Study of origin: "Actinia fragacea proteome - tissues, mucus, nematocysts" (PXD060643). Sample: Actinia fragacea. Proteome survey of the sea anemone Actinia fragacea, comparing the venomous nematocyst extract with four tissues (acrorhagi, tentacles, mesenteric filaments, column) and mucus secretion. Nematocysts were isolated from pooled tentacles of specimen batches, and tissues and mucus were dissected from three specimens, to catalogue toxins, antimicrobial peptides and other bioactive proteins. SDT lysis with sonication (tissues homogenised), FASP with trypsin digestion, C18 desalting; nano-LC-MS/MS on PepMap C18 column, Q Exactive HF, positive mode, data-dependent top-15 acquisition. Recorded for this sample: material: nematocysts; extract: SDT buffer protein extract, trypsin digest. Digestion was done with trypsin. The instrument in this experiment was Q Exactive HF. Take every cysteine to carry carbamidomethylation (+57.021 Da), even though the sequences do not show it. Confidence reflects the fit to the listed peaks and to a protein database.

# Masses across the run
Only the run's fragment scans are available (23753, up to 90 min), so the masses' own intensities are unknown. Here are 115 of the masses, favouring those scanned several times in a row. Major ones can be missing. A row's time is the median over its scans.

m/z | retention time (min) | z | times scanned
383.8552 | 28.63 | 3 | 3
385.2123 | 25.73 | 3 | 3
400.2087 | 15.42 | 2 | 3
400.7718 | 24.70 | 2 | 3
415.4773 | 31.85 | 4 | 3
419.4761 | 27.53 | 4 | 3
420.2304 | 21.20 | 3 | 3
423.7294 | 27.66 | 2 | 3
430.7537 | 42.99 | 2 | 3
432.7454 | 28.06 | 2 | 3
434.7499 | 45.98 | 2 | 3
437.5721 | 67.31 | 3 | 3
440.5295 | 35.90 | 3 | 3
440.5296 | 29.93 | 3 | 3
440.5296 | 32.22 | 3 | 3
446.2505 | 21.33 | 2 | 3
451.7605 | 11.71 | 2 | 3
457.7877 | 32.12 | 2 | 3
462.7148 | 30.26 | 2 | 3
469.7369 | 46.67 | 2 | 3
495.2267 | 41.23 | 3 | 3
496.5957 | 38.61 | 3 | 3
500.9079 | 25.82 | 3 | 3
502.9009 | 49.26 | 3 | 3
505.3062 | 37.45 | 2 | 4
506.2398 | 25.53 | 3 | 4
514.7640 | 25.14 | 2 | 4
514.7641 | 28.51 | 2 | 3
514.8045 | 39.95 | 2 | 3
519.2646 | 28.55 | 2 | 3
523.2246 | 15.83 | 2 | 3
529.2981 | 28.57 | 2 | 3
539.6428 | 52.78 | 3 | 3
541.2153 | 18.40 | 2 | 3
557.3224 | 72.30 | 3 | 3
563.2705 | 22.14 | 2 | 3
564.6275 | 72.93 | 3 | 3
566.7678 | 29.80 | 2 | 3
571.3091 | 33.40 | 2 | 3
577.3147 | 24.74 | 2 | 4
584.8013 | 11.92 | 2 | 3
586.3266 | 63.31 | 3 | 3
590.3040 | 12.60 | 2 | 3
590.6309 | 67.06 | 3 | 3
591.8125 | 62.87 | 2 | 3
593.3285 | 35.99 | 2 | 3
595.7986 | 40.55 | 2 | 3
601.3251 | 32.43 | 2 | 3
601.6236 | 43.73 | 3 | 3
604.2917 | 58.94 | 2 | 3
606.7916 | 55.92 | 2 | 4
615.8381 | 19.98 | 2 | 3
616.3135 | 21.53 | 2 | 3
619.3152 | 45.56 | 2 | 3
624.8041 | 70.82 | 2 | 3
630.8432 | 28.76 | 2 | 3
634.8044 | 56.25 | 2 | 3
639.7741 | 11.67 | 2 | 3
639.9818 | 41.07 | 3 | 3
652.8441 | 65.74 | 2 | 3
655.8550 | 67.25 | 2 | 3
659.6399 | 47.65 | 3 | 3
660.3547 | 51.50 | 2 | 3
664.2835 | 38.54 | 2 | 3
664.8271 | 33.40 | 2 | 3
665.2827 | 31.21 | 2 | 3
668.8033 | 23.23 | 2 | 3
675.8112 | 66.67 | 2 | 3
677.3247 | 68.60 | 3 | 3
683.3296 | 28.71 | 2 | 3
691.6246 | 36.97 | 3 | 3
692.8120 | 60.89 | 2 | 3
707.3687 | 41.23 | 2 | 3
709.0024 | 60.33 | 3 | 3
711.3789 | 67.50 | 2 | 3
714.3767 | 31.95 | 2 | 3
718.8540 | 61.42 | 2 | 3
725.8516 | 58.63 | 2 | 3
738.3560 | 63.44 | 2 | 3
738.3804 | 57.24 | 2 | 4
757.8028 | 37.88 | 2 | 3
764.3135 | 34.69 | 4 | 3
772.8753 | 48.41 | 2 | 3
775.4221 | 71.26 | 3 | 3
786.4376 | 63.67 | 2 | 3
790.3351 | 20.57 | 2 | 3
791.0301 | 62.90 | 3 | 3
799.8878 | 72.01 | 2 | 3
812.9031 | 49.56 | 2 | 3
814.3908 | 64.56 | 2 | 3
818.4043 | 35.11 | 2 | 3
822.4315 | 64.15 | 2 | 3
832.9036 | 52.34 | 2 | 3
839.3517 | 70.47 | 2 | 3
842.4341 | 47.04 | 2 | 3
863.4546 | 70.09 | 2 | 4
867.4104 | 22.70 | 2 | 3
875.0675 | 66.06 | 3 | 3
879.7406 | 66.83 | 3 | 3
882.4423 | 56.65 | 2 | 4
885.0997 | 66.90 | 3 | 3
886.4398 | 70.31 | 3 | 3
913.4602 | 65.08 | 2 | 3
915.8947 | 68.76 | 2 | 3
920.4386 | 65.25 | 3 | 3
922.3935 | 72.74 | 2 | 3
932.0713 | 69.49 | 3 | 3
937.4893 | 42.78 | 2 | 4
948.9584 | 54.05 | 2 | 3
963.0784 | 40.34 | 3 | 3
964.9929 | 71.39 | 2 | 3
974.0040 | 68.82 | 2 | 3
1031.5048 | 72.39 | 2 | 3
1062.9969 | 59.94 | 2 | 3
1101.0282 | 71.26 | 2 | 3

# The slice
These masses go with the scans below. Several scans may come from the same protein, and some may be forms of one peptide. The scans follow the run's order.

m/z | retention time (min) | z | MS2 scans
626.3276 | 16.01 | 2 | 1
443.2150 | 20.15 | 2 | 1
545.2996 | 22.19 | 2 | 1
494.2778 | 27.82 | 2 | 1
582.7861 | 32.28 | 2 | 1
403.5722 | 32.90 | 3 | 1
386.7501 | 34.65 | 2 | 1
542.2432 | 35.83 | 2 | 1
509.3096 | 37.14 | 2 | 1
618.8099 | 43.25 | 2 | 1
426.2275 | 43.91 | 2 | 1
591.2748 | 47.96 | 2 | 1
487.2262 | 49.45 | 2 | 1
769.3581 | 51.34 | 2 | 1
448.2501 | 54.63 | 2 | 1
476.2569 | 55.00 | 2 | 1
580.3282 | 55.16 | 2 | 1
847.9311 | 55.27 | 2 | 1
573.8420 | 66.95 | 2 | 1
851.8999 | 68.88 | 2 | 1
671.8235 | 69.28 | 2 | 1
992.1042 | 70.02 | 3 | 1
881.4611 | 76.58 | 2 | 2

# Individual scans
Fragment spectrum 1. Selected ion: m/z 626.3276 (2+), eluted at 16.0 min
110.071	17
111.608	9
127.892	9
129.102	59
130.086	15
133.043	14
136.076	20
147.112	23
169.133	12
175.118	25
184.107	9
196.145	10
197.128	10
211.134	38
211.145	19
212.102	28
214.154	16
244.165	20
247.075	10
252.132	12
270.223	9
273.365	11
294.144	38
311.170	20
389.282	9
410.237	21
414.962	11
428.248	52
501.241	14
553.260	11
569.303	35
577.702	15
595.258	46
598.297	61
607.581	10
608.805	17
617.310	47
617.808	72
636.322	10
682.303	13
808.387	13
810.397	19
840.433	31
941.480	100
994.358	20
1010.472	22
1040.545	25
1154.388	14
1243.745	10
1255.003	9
Assigned peaks:
136.076 immonium Y
169.133 int. PV-CO
175.118 y1
184.107 a2
197.128 int. PV
212.102 b2
294.144 b3-NH3
311.170 b3
501.241 y3
569.303 y9²⁺
598.297 y4
617.808 precursor-NH3²⁺
840.433 y6
941.480 y7
1040.545 y8
Ranking:
1) NPVTNKPYYR: 0.99
Source protein: U2 small nuclear ribonucleoprotein A'-like (LOC116293057, A0A6P8HUC4, Actinia tenebrosa)

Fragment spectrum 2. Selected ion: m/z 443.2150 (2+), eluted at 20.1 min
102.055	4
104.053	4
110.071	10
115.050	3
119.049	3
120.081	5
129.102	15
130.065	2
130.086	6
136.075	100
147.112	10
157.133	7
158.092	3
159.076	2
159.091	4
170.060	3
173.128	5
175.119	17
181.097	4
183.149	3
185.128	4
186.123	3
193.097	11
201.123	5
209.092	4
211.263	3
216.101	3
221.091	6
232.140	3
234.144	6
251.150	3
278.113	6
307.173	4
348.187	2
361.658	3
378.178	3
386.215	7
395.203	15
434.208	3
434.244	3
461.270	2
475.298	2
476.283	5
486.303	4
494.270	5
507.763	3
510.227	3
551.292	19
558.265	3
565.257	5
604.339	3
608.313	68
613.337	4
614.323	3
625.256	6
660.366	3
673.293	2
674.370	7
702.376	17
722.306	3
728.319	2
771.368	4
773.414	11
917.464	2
Assigned peaks:
115.050 b2
136.075 immonium Y
158.092 y1-NH3
175.119 y1
193.097 int. GY-CO
221.091 int. GY
278.113 b3
378.178 y3-NH3
395.203 y3
434.208 precursor-H2O²⁺
494.270 y4
551.292 y5
608.313 y6
Ranking:
1) GGYGGVGYR: 0.99
Source protein: Heterogeneous nuclear ribonucleoprotein A1-like 2 isoform X1 (LOC116303248, A0A6P8IQS4, Actinia tenebrosa)

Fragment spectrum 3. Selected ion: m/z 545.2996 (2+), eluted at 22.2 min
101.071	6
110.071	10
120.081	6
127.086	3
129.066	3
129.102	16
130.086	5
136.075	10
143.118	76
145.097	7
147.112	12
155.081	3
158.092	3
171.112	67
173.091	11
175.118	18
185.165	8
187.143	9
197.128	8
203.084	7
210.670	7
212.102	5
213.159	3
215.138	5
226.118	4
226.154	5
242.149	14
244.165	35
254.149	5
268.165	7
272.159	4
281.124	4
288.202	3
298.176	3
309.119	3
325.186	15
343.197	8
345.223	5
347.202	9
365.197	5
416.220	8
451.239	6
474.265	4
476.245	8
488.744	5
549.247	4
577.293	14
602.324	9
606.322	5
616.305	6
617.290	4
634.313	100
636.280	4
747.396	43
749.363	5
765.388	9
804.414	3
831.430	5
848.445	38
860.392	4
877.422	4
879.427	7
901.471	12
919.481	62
Assigned peaks:
143.118 a2
145.097 int. AT-CO
155.081 int. AT-H2O
158.092 y1-NH3
171.112 b2
173.091 int. AT
175.118 y1
187.143 int. TL-CO
197.128 int. TL-H2O
215.138 int. TL
242.149 b3
254.149 int. VAT-H2O
272.159 int. VAT
325.186 b4-H2O
343.197 b4
347.202 y3
365.197 y7-H2O²⁺
451.239 y9-H2O²⁺
476.245 y4
577.293 y5
616.305 y6-H2O
617.290 y6-NH3
634.313 y6
747.396 y7
848.445 y8
901.471 y9-H2O
919.481 y9
Ranking:
1) AVATLGTETAR: 0.99
Source protein: Importin subunit beta-1-like (LOC116293409, A0A6P8HVS4, Actinia tenebrosa)

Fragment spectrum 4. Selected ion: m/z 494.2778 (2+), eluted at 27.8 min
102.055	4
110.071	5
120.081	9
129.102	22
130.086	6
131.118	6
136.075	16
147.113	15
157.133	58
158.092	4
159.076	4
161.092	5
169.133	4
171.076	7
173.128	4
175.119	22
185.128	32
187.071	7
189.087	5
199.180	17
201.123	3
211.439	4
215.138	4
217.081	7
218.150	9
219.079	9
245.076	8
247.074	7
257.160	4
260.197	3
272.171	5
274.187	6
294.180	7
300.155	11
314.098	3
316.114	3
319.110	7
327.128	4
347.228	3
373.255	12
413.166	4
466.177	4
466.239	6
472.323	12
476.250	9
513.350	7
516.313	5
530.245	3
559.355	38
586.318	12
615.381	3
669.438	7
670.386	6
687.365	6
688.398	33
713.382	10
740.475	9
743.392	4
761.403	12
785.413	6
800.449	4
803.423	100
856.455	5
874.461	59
Assigned peaks: no assignments
Ranking: not identified

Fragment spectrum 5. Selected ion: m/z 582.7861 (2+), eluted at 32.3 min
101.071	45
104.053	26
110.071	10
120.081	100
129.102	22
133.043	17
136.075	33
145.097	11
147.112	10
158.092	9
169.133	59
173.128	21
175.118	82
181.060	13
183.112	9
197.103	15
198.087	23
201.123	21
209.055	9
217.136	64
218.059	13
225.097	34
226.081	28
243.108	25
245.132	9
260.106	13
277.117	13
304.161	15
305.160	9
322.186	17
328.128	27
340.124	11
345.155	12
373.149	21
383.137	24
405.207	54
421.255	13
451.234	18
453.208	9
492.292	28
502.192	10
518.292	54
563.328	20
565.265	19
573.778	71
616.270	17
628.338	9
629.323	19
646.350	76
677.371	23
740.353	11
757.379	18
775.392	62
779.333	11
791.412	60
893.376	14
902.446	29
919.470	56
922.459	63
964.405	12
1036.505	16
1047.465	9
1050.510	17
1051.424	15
Assigned peaks:
101.071 a1
120.081 immonium F
158.092 y1-NH3
175.118 y1
225.097 b2-H2O
226.081 b2-NH3
243.108 b2
277.117 int. FE
304.161 y2
373.149 b3-NH3
405.207 y3
502.192 b4-NH3
518.292 y4
573.778 precursor-H2O²⁺
628.338 y5-H2O
629.323 y5-NH3
646.350 y5
757.379 y6-H2O
775.392 y6
922.459 y7
1036.505 y8
Ranking:
1) QNFEQLTER: 0.99
Source protein: Importin subunit beta-1-like (LOC116293409, A0A6P8HVS4, Actinia tenebrosa)

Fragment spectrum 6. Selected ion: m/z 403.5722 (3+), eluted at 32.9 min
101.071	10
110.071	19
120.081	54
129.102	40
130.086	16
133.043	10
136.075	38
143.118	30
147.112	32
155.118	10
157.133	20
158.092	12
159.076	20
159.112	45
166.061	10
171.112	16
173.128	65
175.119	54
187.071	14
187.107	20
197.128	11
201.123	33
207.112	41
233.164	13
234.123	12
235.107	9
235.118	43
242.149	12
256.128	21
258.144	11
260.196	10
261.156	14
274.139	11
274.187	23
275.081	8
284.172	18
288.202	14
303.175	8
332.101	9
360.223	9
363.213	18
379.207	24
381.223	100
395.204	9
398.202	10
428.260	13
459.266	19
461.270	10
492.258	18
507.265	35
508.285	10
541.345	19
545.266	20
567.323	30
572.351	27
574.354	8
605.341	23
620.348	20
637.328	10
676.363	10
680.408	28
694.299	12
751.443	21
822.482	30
Assigned peaks:
110.071 immonium H
129.102 y1-H2O
130.086 y1-NH3
147.112 y1
173.128 a2
201.123 b2
242.149 int. VAA
256.128 int. SSV-H2O
258.144 int. SVA
274.139 int. SSV
284.172 y2
363.213 y3-H2O
381.223 y3
567.323 y5
680.408 y6
751.443 y7
822.482 y8
Ranking:
1) LSSVAALSVPHK: 0.99
Source protein: Steroid 21-hydroxylase (LOC116305619, A0A6P8IWE2, Actinia tenebrosa)

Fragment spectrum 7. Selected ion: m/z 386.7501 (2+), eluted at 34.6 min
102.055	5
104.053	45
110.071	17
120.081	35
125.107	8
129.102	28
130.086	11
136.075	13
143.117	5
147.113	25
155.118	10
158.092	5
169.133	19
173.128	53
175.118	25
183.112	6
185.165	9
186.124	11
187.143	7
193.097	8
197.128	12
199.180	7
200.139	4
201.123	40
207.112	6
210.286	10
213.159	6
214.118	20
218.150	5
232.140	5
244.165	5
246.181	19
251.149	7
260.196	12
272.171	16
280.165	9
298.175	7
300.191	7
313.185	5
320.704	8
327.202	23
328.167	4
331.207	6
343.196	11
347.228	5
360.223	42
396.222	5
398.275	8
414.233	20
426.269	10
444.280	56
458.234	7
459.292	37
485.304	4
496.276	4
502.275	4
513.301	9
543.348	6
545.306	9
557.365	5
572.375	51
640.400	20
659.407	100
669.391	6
Assigned peaks:
129.102 y1-H2O
130.086 y1-NH3
147.113 y1
173.128 a2
183.112 b2-H2O
201.123 b2
260.196 y2
280.165 int. PSL-H2O
298.175 int. PSL
313.185 int. SKP
347.228 y3
398.275 a4
426.269 b4
444.280 y4
485.304 a5
496.276 b5-NH3
513.301 b5
572.375 y5
659.407 y6
Ranking:
1) LSKPSLK: 0.98
Source protein: DNA excision repair protein ERCC-6 (LOC116299309, A0A6P8ID01, Actinia tenebrosa)

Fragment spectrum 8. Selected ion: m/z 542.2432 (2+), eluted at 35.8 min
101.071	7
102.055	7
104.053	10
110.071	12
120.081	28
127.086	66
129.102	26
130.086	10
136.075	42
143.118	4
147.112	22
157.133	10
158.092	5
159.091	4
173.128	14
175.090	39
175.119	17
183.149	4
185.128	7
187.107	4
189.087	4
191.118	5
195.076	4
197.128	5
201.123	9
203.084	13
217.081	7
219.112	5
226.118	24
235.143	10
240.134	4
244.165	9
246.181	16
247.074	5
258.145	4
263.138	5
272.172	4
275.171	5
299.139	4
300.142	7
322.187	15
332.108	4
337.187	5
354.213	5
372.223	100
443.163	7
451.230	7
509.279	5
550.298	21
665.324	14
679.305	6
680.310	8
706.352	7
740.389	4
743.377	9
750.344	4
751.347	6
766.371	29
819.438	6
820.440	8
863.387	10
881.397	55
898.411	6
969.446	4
Assigned peaks:
102.055 immonium E
104.053 immonium M
120.081 immonium F
158.092 y1-NH3
175.090 a2
175.119 y1
203.084 b2
322.187 y2
332.108 int. DTD
451.230 y3
550.298 y4
665.324 y5
766.371 y6
863.387 y7-H2O
881.397 y7
Ranking:
1) AMDTDVEFR: 0.99
Source protein: Bifunctional lysine-specific demethylase and histidyl-hydroxylase (LOC116305330, A0A6P8IYR4, Actinia tenebrosa)

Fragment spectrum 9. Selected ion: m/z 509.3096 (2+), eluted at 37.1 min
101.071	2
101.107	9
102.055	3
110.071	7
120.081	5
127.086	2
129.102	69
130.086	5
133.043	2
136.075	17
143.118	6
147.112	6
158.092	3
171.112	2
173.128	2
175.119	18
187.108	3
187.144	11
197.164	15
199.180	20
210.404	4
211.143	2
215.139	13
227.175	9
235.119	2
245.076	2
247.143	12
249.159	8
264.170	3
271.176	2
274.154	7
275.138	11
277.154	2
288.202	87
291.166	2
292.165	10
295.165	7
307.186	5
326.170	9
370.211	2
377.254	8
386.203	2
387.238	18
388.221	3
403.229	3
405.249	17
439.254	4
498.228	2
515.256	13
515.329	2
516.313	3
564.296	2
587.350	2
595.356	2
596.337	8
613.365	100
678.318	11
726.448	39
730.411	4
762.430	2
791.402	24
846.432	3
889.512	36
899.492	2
Assigned peaks:
101.107 a1
136.075 immonium Y
158.092 y1-NH3
175.119 y1
211.143 int. IP
249.159 int. YI-CO
264.170 a2
271.176 y2-NH3
274.154 b2-H2O
275.138 b2-NH3
277.154 int. YI
288.202 y2
292.165 b2
307.186 y5²⁺
326.170 int. PLD
377.254 a3
386.203 y3-NH3
387.238 b3-H2O
388.221 b3-NH3
403.229 y3
405.249 b3
439.254 int. IPLD
516.313 y4
595.356 y5-H2O
596.337 y5-NH3
613.365 y5
726.448 y6
730.411 b6
889.512 y7
Ranking:
1) KYIPLDLR: 0.99
Source protein: Large ribosomal subunit protein uL29 (LOC116294964, A0A6P8I0W4, Actinia tenebrosa)

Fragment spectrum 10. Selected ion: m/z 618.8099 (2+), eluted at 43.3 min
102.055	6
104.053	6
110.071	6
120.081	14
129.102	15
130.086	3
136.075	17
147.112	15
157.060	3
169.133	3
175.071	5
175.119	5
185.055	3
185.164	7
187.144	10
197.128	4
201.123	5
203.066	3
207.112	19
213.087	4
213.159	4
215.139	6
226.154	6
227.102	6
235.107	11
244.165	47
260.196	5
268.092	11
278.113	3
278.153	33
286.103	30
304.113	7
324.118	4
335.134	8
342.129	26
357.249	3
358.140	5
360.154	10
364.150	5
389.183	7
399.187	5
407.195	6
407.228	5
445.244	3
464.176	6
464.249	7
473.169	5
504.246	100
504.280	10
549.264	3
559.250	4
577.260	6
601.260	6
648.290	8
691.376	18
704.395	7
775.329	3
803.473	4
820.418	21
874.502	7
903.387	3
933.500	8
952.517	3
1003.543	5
Assigned peaks:
102.055 immonium E
129.102 y1-H2O
130.086 y1-NH3
136.075 immonium Y
147.112 y1
175.071 a2
185.055 b2-H2O
203.066 b2
226.154 y2-H2O
244.165 y2
286.103 b3-H2O
304.113 b3
335.134 int. GYN
357.249 y3
399.187 b4-H2O
464.176 int. EGYN
691.376 y6
820.418 y7
933.500 y8
Ranking:
1) DSTLEGYNIPK: 0.99
Source protein: Steroid 21-hydroxylase (LOC116305619, A0A6P8IWE2, Actinia tenebrosa)
Likely co-fragmented peptide: AYEAVTVPYPK, 2+, precursor 619.33. Ions: b2 235.107, b3 364.150, y3 407.228, y4 504.280, y6 704.395, y8 874.502, y9 1003.543

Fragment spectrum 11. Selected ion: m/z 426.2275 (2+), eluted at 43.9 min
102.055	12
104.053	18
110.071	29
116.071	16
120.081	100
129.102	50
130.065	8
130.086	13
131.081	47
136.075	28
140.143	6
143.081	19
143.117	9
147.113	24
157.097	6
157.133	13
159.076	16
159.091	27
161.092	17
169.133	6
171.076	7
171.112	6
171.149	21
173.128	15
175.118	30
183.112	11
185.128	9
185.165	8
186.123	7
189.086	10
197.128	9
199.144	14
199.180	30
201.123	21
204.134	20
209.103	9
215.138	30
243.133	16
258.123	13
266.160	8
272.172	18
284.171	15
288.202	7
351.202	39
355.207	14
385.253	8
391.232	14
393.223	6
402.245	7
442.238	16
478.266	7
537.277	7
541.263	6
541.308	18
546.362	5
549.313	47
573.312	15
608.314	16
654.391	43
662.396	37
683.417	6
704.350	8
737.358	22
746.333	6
Assigned peaks: no assignments
Ranking: not identified

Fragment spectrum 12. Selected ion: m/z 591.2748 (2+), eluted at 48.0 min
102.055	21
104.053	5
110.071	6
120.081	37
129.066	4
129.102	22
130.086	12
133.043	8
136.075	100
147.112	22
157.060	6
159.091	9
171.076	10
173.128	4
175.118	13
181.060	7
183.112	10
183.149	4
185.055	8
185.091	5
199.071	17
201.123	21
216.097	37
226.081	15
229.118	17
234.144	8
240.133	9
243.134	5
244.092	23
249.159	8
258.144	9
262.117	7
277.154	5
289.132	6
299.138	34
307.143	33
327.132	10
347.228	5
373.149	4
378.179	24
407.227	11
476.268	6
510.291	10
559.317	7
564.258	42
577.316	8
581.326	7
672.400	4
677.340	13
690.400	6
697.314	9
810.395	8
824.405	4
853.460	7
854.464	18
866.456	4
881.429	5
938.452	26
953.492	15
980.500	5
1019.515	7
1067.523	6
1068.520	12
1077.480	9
Assigned peaks:
102.055 immonium E
120.081 immonium F
129.102 y1-H2O
130.086 y1-NH3
133.043 immonium C(cam)
147.112 y1
159.091 immonium W
216.097 a2
226.081 b2-H2O
244.092 b2
262.117 int. GGF
289.132 y2-H2O
307.143 y2
378.179 y3
564.258 y4
677.340 y5
824.405 y6
881.429 y7
938.452 y8
Ranking:
1) NEGGFIWACK: 0.99
Source protein: Isocitrate dehydrogenase [NADP] (LOC116307767, A0A6P8J1Y7, Actinia tenebrosa)

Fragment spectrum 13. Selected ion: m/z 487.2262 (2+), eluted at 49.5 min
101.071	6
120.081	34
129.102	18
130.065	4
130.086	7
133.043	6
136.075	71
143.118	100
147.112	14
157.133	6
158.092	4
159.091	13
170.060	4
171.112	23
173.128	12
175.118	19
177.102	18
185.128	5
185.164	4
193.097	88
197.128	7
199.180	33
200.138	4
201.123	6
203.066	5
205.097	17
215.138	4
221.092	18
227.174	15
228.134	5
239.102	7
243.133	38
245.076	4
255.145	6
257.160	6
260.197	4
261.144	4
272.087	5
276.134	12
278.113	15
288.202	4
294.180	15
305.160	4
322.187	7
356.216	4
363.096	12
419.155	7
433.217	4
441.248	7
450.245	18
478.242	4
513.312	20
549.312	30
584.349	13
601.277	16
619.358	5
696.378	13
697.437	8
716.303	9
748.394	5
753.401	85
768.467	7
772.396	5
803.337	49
Assigned peaks:
120.081 immonium F
129.102 y1-H2O
130.086 y1-NH3
133.043 immonium C(cam)
143.118 a2
147.112 y1
171.112 b2
294.180 y2
363.096 int. SDC
441.248 y3
601.277 y4
716.303 y5
803.337 y6
Ranking:
1) GLSDCFFK: 0.99
Source protein: Mitochondrial substrate carrier family protein G-like (LOC116294398, A0A6P8HZ26, Actinia tenebrosa)

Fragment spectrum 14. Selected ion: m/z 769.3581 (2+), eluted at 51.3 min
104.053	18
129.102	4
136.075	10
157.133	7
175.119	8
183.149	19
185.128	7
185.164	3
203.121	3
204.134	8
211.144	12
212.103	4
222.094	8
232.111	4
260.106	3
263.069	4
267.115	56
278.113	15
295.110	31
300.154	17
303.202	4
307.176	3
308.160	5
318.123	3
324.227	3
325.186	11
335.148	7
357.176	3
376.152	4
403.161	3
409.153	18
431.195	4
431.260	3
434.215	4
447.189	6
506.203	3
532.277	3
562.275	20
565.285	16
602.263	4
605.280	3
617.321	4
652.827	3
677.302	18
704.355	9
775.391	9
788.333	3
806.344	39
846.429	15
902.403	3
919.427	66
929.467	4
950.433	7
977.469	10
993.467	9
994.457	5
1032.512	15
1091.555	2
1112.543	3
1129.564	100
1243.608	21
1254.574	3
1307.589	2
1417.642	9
Assigned peaks:
104.053 immonium M
136.075 immonium Y
175.119 y1
183.149 int. PI-CO
211.144 int. PI
212.103 int. NP
232.111 int. VC-CO
260.106 int. VC
267.115 a2
278.113 int. YN
295.110 b2
318.123 y2-NH3
324.227 int. PIL
325.186 int. NPI
335.148 y2
409.153 b3
434.215 y3
506.203 b4
562.275 y4
565.285 y9²⁺
602.263 b5-NH3
677.302 y5
788.333 y6-H2O
806.344 y6
902.403 y7-NH3
919.427 y7
1032.512 y8
1112.543 y9-NH3
1129.564 y9
1243.608 y10
Ranking:
1) MYNPILEDQVCR: 0.99
Source protein: Steroid 21-hydroxylase (LOC116305619, A0A6P8IWE2, Actinia tenebrosa)
Likely co-fragmented peptide: ALDM[Oxidation]IMAASGEQVGK, 2+, precursor 768.87. Ions: b2 185.128, y2 204.134, b3 300.154, y3 303.202, y4 431.260, b4 447.189, y6 617.321, y7 704.355, y8 775.391, y9 846.429, y10 977.469

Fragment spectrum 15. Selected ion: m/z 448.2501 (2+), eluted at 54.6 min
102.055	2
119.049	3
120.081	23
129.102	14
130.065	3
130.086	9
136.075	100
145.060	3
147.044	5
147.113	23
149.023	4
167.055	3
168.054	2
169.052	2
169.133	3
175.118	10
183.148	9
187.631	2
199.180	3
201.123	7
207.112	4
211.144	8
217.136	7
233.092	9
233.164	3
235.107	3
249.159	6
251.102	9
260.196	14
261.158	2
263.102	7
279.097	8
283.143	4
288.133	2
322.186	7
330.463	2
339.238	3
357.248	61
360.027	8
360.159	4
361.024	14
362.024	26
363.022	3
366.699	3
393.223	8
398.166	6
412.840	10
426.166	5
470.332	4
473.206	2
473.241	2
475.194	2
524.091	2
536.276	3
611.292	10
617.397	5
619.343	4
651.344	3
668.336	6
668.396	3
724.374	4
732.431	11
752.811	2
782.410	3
Assigned peaks:
120.081 immonium F
129.102 y1-H2O
130.086 y1-NH3
136.075 immonium Y
147.113 y1
183.148 int. IP-CO
211.144 int. IP
233.164 int. FI-CO
235.107 int. DF-CO
251.102 a2
260.196 y2
261.158 int. FI
263.102 int. DF
279.097 b2
339.238 y3-H2O
357.248 y3
398.166 a3
426.166 b3
470.332 y4
473.241 int. DFIP
617.397 y5
732.431 y6
Ranking:
1) YDFIPLK: 0.99
Source protein: Bifunctional lysine-specific demethylase and histidyl-hydroxylase (LOC116305330, A0A6P8IYR4, Actinia tenebrosa)

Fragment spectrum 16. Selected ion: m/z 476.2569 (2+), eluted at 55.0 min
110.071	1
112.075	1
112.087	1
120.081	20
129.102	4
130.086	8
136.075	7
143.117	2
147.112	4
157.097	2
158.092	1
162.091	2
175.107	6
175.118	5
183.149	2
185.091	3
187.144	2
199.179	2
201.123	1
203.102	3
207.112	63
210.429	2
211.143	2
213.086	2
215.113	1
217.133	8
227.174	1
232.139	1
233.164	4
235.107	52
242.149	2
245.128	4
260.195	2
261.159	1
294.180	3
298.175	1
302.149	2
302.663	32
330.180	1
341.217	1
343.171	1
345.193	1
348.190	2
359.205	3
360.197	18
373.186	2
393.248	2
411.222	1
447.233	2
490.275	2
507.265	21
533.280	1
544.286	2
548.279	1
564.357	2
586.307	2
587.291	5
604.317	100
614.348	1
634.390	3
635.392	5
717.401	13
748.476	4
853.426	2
Assigned peaks:
112.087 immonium R-NH3
120.081 immonium F
158.092 y1-NH3
175.118 y1
183.149 int. LP-CO
207.112 a2
211.143 int. LP
215.113 y2-NH3
217.133 int. PF-CO
232.139 y2
233.164 int. FL-CO
235.107 b2
245.128 int. PF
261.159 int. FL
302.149 int. PFG
302.663 y6²⁺
330.180 b3-H2O
343.171 y4-NH3
348.190 b3
359.205 y7²⁺
360.197 y4
373.186 int. PFGA
507.265 y5
587.291 y6-NH3
604.317 y6
717.401 y7
Ranking:
1) SFLPFGAGR: 0.99
Source protein: Steroid 21-hydroxylase (LOC116305619, A0A6P8IWE2, Actinia tenebrosa)

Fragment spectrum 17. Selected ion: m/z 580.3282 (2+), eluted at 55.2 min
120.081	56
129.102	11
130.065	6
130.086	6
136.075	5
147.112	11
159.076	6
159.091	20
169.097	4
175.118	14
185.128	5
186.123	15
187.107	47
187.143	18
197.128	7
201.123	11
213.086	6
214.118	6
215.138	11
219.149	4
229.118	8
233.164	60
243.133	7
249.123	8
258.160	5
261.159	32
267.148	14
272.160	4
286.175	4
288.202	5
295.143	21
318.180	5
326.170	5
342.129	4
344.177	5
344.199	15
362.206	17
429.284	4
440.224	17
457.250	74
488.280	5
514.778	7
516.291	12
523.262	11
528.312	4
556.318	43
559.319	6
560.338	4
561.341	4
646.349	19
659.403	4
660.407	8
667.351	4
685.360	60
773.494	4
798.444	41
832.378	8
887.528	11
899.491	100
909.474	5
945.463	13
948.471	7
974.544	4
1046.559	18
Assigned peaks:
120.081 immonium F
175.118 y1
187.143 int. TL-CO
197.128 int. VP
201.123 int. EV-CO
215.138 int. TL
229.118 int. EV
233.164 a2
243.133 int. LE
249.123 int. FT
261.159 b2
326.170 int. EVP
344.177 int. TLE
344.199 b3-H2O
362.206 b3
440.224 y4-NH3
457.250 y4
514.778 y9-H2O²⁺
556.318 y5
667.351 y6-H2O
685.360 y6
798.444 y7
899.491 y8
1046.559 y9
Ranking:
1) IFTLEVPGQR: 0.99
Source protein: Steroid 21-hydroxylase (LOC116305619, A0A6P8IWE2, Actinia tenebrosa)

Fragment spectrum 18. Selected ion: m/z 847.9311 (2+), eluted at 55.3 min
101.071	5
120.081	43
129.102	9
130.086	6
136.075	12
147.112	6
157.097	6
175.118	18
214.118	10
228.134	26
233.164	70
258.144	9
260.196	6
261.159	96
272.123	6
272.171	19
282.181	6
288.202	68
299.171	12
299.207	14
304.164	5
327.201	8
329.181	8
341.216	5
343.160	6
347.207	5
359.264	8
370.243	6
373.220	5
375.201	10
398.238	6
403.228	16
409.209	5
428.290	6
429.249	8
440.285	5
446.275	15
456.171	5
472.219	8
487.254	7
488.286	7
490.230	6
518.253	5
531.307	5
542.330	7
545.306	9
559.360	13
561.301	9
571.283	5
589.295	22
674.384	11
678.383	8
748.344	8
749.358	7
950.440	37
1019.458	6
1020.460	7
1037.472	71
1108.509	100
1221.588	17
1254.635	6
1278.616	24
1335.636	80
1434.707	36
Assigned peaks:
120.081 immonium F
129.102 int. VG-CO
157.097 int. VG
175.118 y1
214.118 int. VGG
228.134 int. GGL
233.164 a2
261.159 b2
288.202 y2
299.171 int. GGLA
304.164 int. FVG
327.201 int. VGGL
329.181 int. GLAS
403.228 y3
518.253 y4
748.344 y6
950.440 y8
1019.458 y9-H2O
1020.460 y9-H2O isotope
1037.472 y9
1108.509 y10
1221.588 y11
1278.616 y12
1335.636 y13
1434.707 y14
Ranking:
1) IFVGGLASTTTEDDIR: 0.99
Source protein: Heterogeneous nuclear ribonucleoprotein A1-like 2 isoform X1 (LOC116303248, A0A6P8IQS4, Actinia tenebrosa)

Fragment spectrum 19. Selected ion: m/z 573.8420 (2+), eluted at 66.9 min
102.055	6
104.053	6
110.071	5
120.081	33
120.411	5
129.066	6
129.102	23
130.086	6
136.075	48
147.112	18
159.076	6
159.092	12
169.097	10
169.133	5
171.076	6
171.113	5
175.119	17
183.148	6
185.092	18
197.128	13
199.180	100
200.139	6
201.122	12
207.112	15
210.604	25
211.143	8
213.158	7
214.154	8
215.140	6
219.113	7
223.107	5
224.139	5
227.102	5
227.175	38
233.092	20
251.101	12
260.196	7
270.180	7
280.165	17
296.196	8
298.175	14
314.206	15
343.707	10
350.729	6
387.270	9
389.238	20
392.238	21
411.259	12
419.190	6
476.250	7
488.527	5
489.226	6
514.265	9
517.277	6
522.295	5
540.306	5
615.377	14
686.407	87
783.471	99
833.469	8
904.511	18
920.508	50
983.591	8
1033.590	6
Assigned peaks:
102.055 immonium E
120.081 immonium F
129.102 y1-H2O
130.086 y1-NH3
147.112 y1
199.180 a2
227.175 b2
280.165 int. PSI-H2O
296.196 b3-H2O
298.175 int. PSI
314.206 b3
343.707 y6²⁺
389.238 y3
411.259 int. PSII
419.190 int. SFPS
686.407 y6
833.469 y7
920.508 y8
1033.590 y9
Ranking:
1) LLSFPSIIEK: 0.98
Source protein: ATPase ASNA1 homolog (LOC116288856, A0A6P8HG64, Actinia tenebrosa)

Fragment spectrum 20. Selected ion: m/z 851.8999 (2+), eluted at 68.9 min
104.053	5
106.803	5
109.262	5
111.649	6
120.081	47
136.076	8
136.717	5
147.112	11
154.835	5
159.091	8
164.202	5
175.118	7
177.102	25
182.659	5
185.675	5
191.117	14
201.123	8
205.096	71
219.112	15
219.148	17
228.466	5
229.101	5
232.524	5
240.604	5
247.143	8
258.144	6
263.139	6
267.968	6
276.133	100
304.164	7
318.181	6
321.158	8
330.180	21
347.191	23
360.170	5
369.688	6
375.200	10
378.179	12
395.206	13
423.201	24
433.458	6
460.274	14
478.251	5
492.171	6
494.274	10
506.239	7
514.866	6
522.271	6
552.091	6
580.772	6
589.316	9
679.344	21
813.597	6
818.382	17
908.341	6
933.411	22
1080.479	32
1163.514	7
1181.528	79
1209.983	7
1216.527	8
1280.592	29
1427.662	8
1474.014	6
Assigned peaks:
120.081 immonium F
147.112 y1
177.102 a2
191.117 int. FA-CO
201.123 int. VT
205.096 b2
219.112 int. FA
219.148 int. FV-CO
247.143 int. FV
258.144 y2-H2O
276.133 b3
318.181 int. AFV
347.191 y3
395.206 a4
423.201 b4
460.274 y4
492.171 int. FDND
494.274 a5
522.271 b5
589.316 y5
818.382 y7
933.411 y8
1080.479 y9
1163.514 y10-H2O
1181.528 y10
1280.592 y11
Ranking:
1) GFAFVTFDNDEIAEK: 0.99
Source protein: Heterogeneous nuclear ribonucleoprotein A1-like 2 isoform X1 (LOC116303248, A0A6P8IQS4, Actinia tenebrosa)

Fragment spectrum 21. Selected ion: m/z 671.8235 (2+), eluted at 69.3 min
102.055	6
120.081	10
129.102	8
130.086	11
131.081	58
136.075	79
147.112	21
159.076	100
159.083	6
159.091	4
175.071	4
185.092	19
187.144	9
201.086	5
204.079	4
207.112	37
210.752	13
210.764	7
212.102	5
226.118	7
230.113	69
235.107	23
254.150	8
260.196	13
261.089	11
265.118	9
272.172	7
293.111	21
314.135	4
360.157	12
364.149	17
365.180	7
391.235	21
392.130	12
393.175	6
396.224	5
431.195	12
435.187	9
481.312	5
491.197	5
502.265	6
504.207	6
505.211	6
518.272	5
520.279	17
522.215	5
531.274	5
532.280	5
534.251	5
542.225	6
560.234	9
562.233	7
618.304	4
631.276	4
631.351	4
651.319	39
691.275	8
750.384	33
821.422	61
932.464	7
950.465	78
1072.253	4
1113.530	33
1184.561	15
Assigned peaks:
102.055 immonium E
129.102 y1-H2O
130.086 y1-NH3
131.081 a2
136.075 immonium Y
147.112 y1
159.076 b2
201.086 int. EA
207.112 int. AY-CO
212.102 b3-H2O
230.113 b3
235.107 int. AY
260.196 y2
261.089 int. ME
265.118 int. YE-CO
293.111 int. YE
360.157 int. VME
364.149 int. AYE
365.180 a4
391.235 y3
392.130 int. MEM
393.175 b4
431.195 int. EAVM
435.187 int. AAYE
491.197 int. VMEM
502.265 y4-H2O
504.207 b5-H2O
505.211 int. MEMI
520.279 y4
522.215 b5
651.319 y5
750.384 y6
821.422 y7
950.465 y8
1113.530 y9
1184.561 y10
Ranking:
1) SAAYEAVMEMIK: 0.99
Source protein: Importin subunit beta-1-like (LOC116293409, A0A6P8HVS4, Actinia tenebrosa)

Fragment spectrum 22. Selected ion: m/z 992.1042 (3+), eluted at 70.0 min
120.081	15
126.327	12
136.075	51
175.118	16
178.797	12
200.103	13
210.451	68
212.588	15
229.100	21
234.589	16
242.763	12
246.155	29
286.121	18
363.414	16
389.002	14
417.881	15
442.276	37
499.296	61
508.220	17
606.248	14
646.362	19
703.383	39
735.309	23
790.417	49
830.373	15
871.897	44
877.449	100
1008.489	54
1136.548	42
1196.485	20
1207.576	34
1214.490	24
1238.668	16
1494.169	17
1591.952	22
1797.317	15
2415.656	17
Assigned peaks:
120.081 immonium F
136.075 immonium Y
175.118 y1
200.103 int. AQ
229.100 int. PM
246.155 y2
286.121 int. PMG
442.276 y4
499.296 y5
606.248 b7-H2O
646.362 y6
703.383 y7
790.417 y8
871.897 y17²⁺
877.449 y9
1008.489 y10
1136.548 y11
1207.576 y12
1214.490 b13-H2O
Ranking:
1) AYSGSGTSTDASFPMGSYAQMSSGFGPVAR: 0.90
Source protein: Heterogeneous nuclear ribonucleoprotein A1-like 2 isoform X1 (LOC116303248, A0A6P8IQS4, Actinia tenebrosa)

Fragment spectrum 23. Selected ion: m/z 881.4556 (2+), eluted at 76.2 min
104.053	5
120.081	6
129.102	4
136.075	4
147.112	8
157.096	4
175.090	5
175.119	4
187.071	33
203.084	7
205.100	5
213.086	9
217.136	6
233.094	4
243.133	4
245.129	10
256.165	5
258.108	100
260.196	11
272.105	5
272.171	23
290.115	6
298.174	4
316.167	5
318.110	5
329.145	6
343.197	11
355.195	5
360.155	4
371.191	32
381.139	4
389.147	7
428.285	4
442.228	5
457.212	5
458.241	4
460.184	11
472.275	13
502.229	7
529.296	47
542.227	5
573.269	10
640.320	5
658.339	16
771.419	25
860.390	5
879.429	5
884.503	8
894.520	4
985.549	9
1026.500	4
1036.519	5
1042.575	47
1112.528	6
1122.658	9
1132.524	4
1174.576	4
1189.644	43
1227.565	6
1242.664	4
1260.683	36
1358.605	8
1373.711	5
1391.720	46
Assigned peaks:
104.053 immonium M
120.081 immonium F
129.102 y1-H2O
147.112 y1
175.090 int. MA-CO
187.071 b2
203.084 int. MA
213.086 int. PD
217.136 int. IM-CO
243.133 int. LE
245.129 int. IM
256.165 int. AAI
258.108 b3
260.196 y2
316.167 int. AIM
343.197 a4
371.191 b4
472.275 y4
502.229 b5
529.296 y5
573.269 b6
658.339 y6
771.419 y7
860.390 b9-H2O
884.503 y8
985.549 y9
1042.575 y10
1189.644 y11
1242.664 y12-H2O
1260.683 y12
1373.711 y13-H2O
1391.720 y13
Ranking:
1) DAAIMAFGTILEGPDIK: 0.99
Source protein: Importin subunit beta-1-like (LOC116293409, A0A6P8HVS4, Actinia tenebrosa)

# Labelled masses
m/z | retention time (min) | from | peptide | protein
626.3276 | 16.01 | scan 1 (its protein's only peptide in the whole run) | NPVTNKPYYR | U2 small nuclear ribonucleoprotein A'-like (A0A6P8HUC4) (rests on one peptide)
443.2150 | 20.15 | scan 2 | GGYGGVGYR | Heterogeneous nuclear ribonucleoprotein A1-like 2 isoform X1 (A0A6P8IQS4)
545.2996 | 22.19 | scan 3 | AVATLGTETAR | Importin subunit beta-1-like (A0A6P8HVS4)
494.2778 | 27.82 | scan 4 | unknown | -
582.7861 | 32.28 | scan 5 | QNFEQLTER | Importin subunit beta-1-like (A0A6P8HVS4)
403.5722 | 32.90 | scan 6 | LSSVAALSVPHK | Steroid 21-hydroxylase (A0A6P8IWE2)
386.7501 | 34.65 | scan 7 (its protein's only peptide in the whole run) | LSKPSLK | DNA excision repair protein ERCC-6 (A0A6P8ID01) (rests on one peptide)
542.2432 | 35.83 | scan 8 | AMDTDVEFR | Bifunctional lysine-specific demethylase and histidyl-hydroxylase (A0A6P8IYR4)
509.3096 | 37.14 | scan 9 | KYIPLDLR | Large ribosomal subunit protein uL29 (A0A6P8I0W4)
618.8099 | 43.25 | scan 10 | DSTLEGYNIPK | Steroid 21-hydroxylase (A0A6P8IWE2)
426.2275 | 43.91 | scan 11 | unknown | -
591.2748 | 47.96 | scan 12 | NEGGFIWACK | Isocitrate dehydrogenase [NADP] (A0A6P8J1Y7)
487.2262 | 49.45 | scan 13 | GLSDCFFK | Mitochondrial substrate carrier family protein G-like (A0A6P8HZ26)
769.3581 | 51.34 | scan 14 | MYNPILEDQVCR | Steroid 21-hydroxylase (A0A6P8IWE2)
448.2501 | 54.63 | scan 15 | YDFIPLK | Bifunctional lysine-specific demethylase and histidyl-hydroxylase (A0A6P8IYR4)
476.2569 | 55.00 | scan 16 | SFLPFGAGR | Steroid 21-hydroxylase (A0A6P8IWE2)
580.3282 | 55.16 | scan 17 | IFTLEVPGQR | Steroid 21-hydroxylase (A0A6P8IWE2)
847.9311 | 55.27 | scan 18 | IFVGGLASTTTEDDIR | Heterogeneous nuclear ribonucleoprotein A1-like 2 isoform X1 (A0A6P8IQS4)
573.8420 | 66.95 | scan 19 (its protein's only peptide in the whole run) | LLSFPSIIEK | ATPase ASNA1 homolog (A0A6P8HG64) (rests on one peptide)
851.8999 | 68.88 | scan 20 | GFAFVTFDNDEIAEK | Heterogeneous nuclear ribonucleoprotein A1-like 2 isoform X1 (A0A6P8IQS4)
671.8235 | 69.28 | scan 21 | SAAYEAVMEMIK | Importin subunit beta-1-like (A0A6P8HVS4)
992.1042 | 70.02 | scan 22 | AYSGSGTSTDASFPMGSYAQMSSGFGPVAR | Heterogeneous nuclear ribonucleoprotein A1-like 2 isoform X1 (A0A6P8IQS4)
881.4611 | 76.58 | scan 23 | DAAIMAFGTILEGPDIK | Importin subunit beta-1-like (A0A6P8HVS4)

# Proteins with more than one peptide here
- Scans 2, 18, 20 and 22: 4 peptides of Heterogeneous nuclear ribonucleoprotein A1-like 2 isoform X1 (LOC116303248, A0A6P8IQS4, Actinia tenebrosa). These scans cover residues 99-114, 146-160, 333-341 and 424-453 of its 474 residues.
- Scans 3, 5, 21 and 23: 4 peptides of Importin subunit beta-1-like (LOC116293409, A0A6P8HVS4, Actinia tenebrosa). These scans cover residues 95-105, 208-216, 385-401 and 527-538 of its 877 residues.
- Scans 6, 10, 14, 16 and 17: 5 peptides of Steroid 21-hydroxylase (LOC116305619, A0A6P8IWE2, Actinia tenebrosa). These scans cover residues 67-76, 138-149, 361-372, 376-386 and 430-438 of its 496 residues.
- Scans 8 and 15: 2 peptides of Bifunctional lysine-specific demethylase and histidyl-hydroxylase (LOC116305330, A0A6P8IYR4, Actinia tenebrosa). These scans cover residues 283-291 and 634-640 of its 666 residues.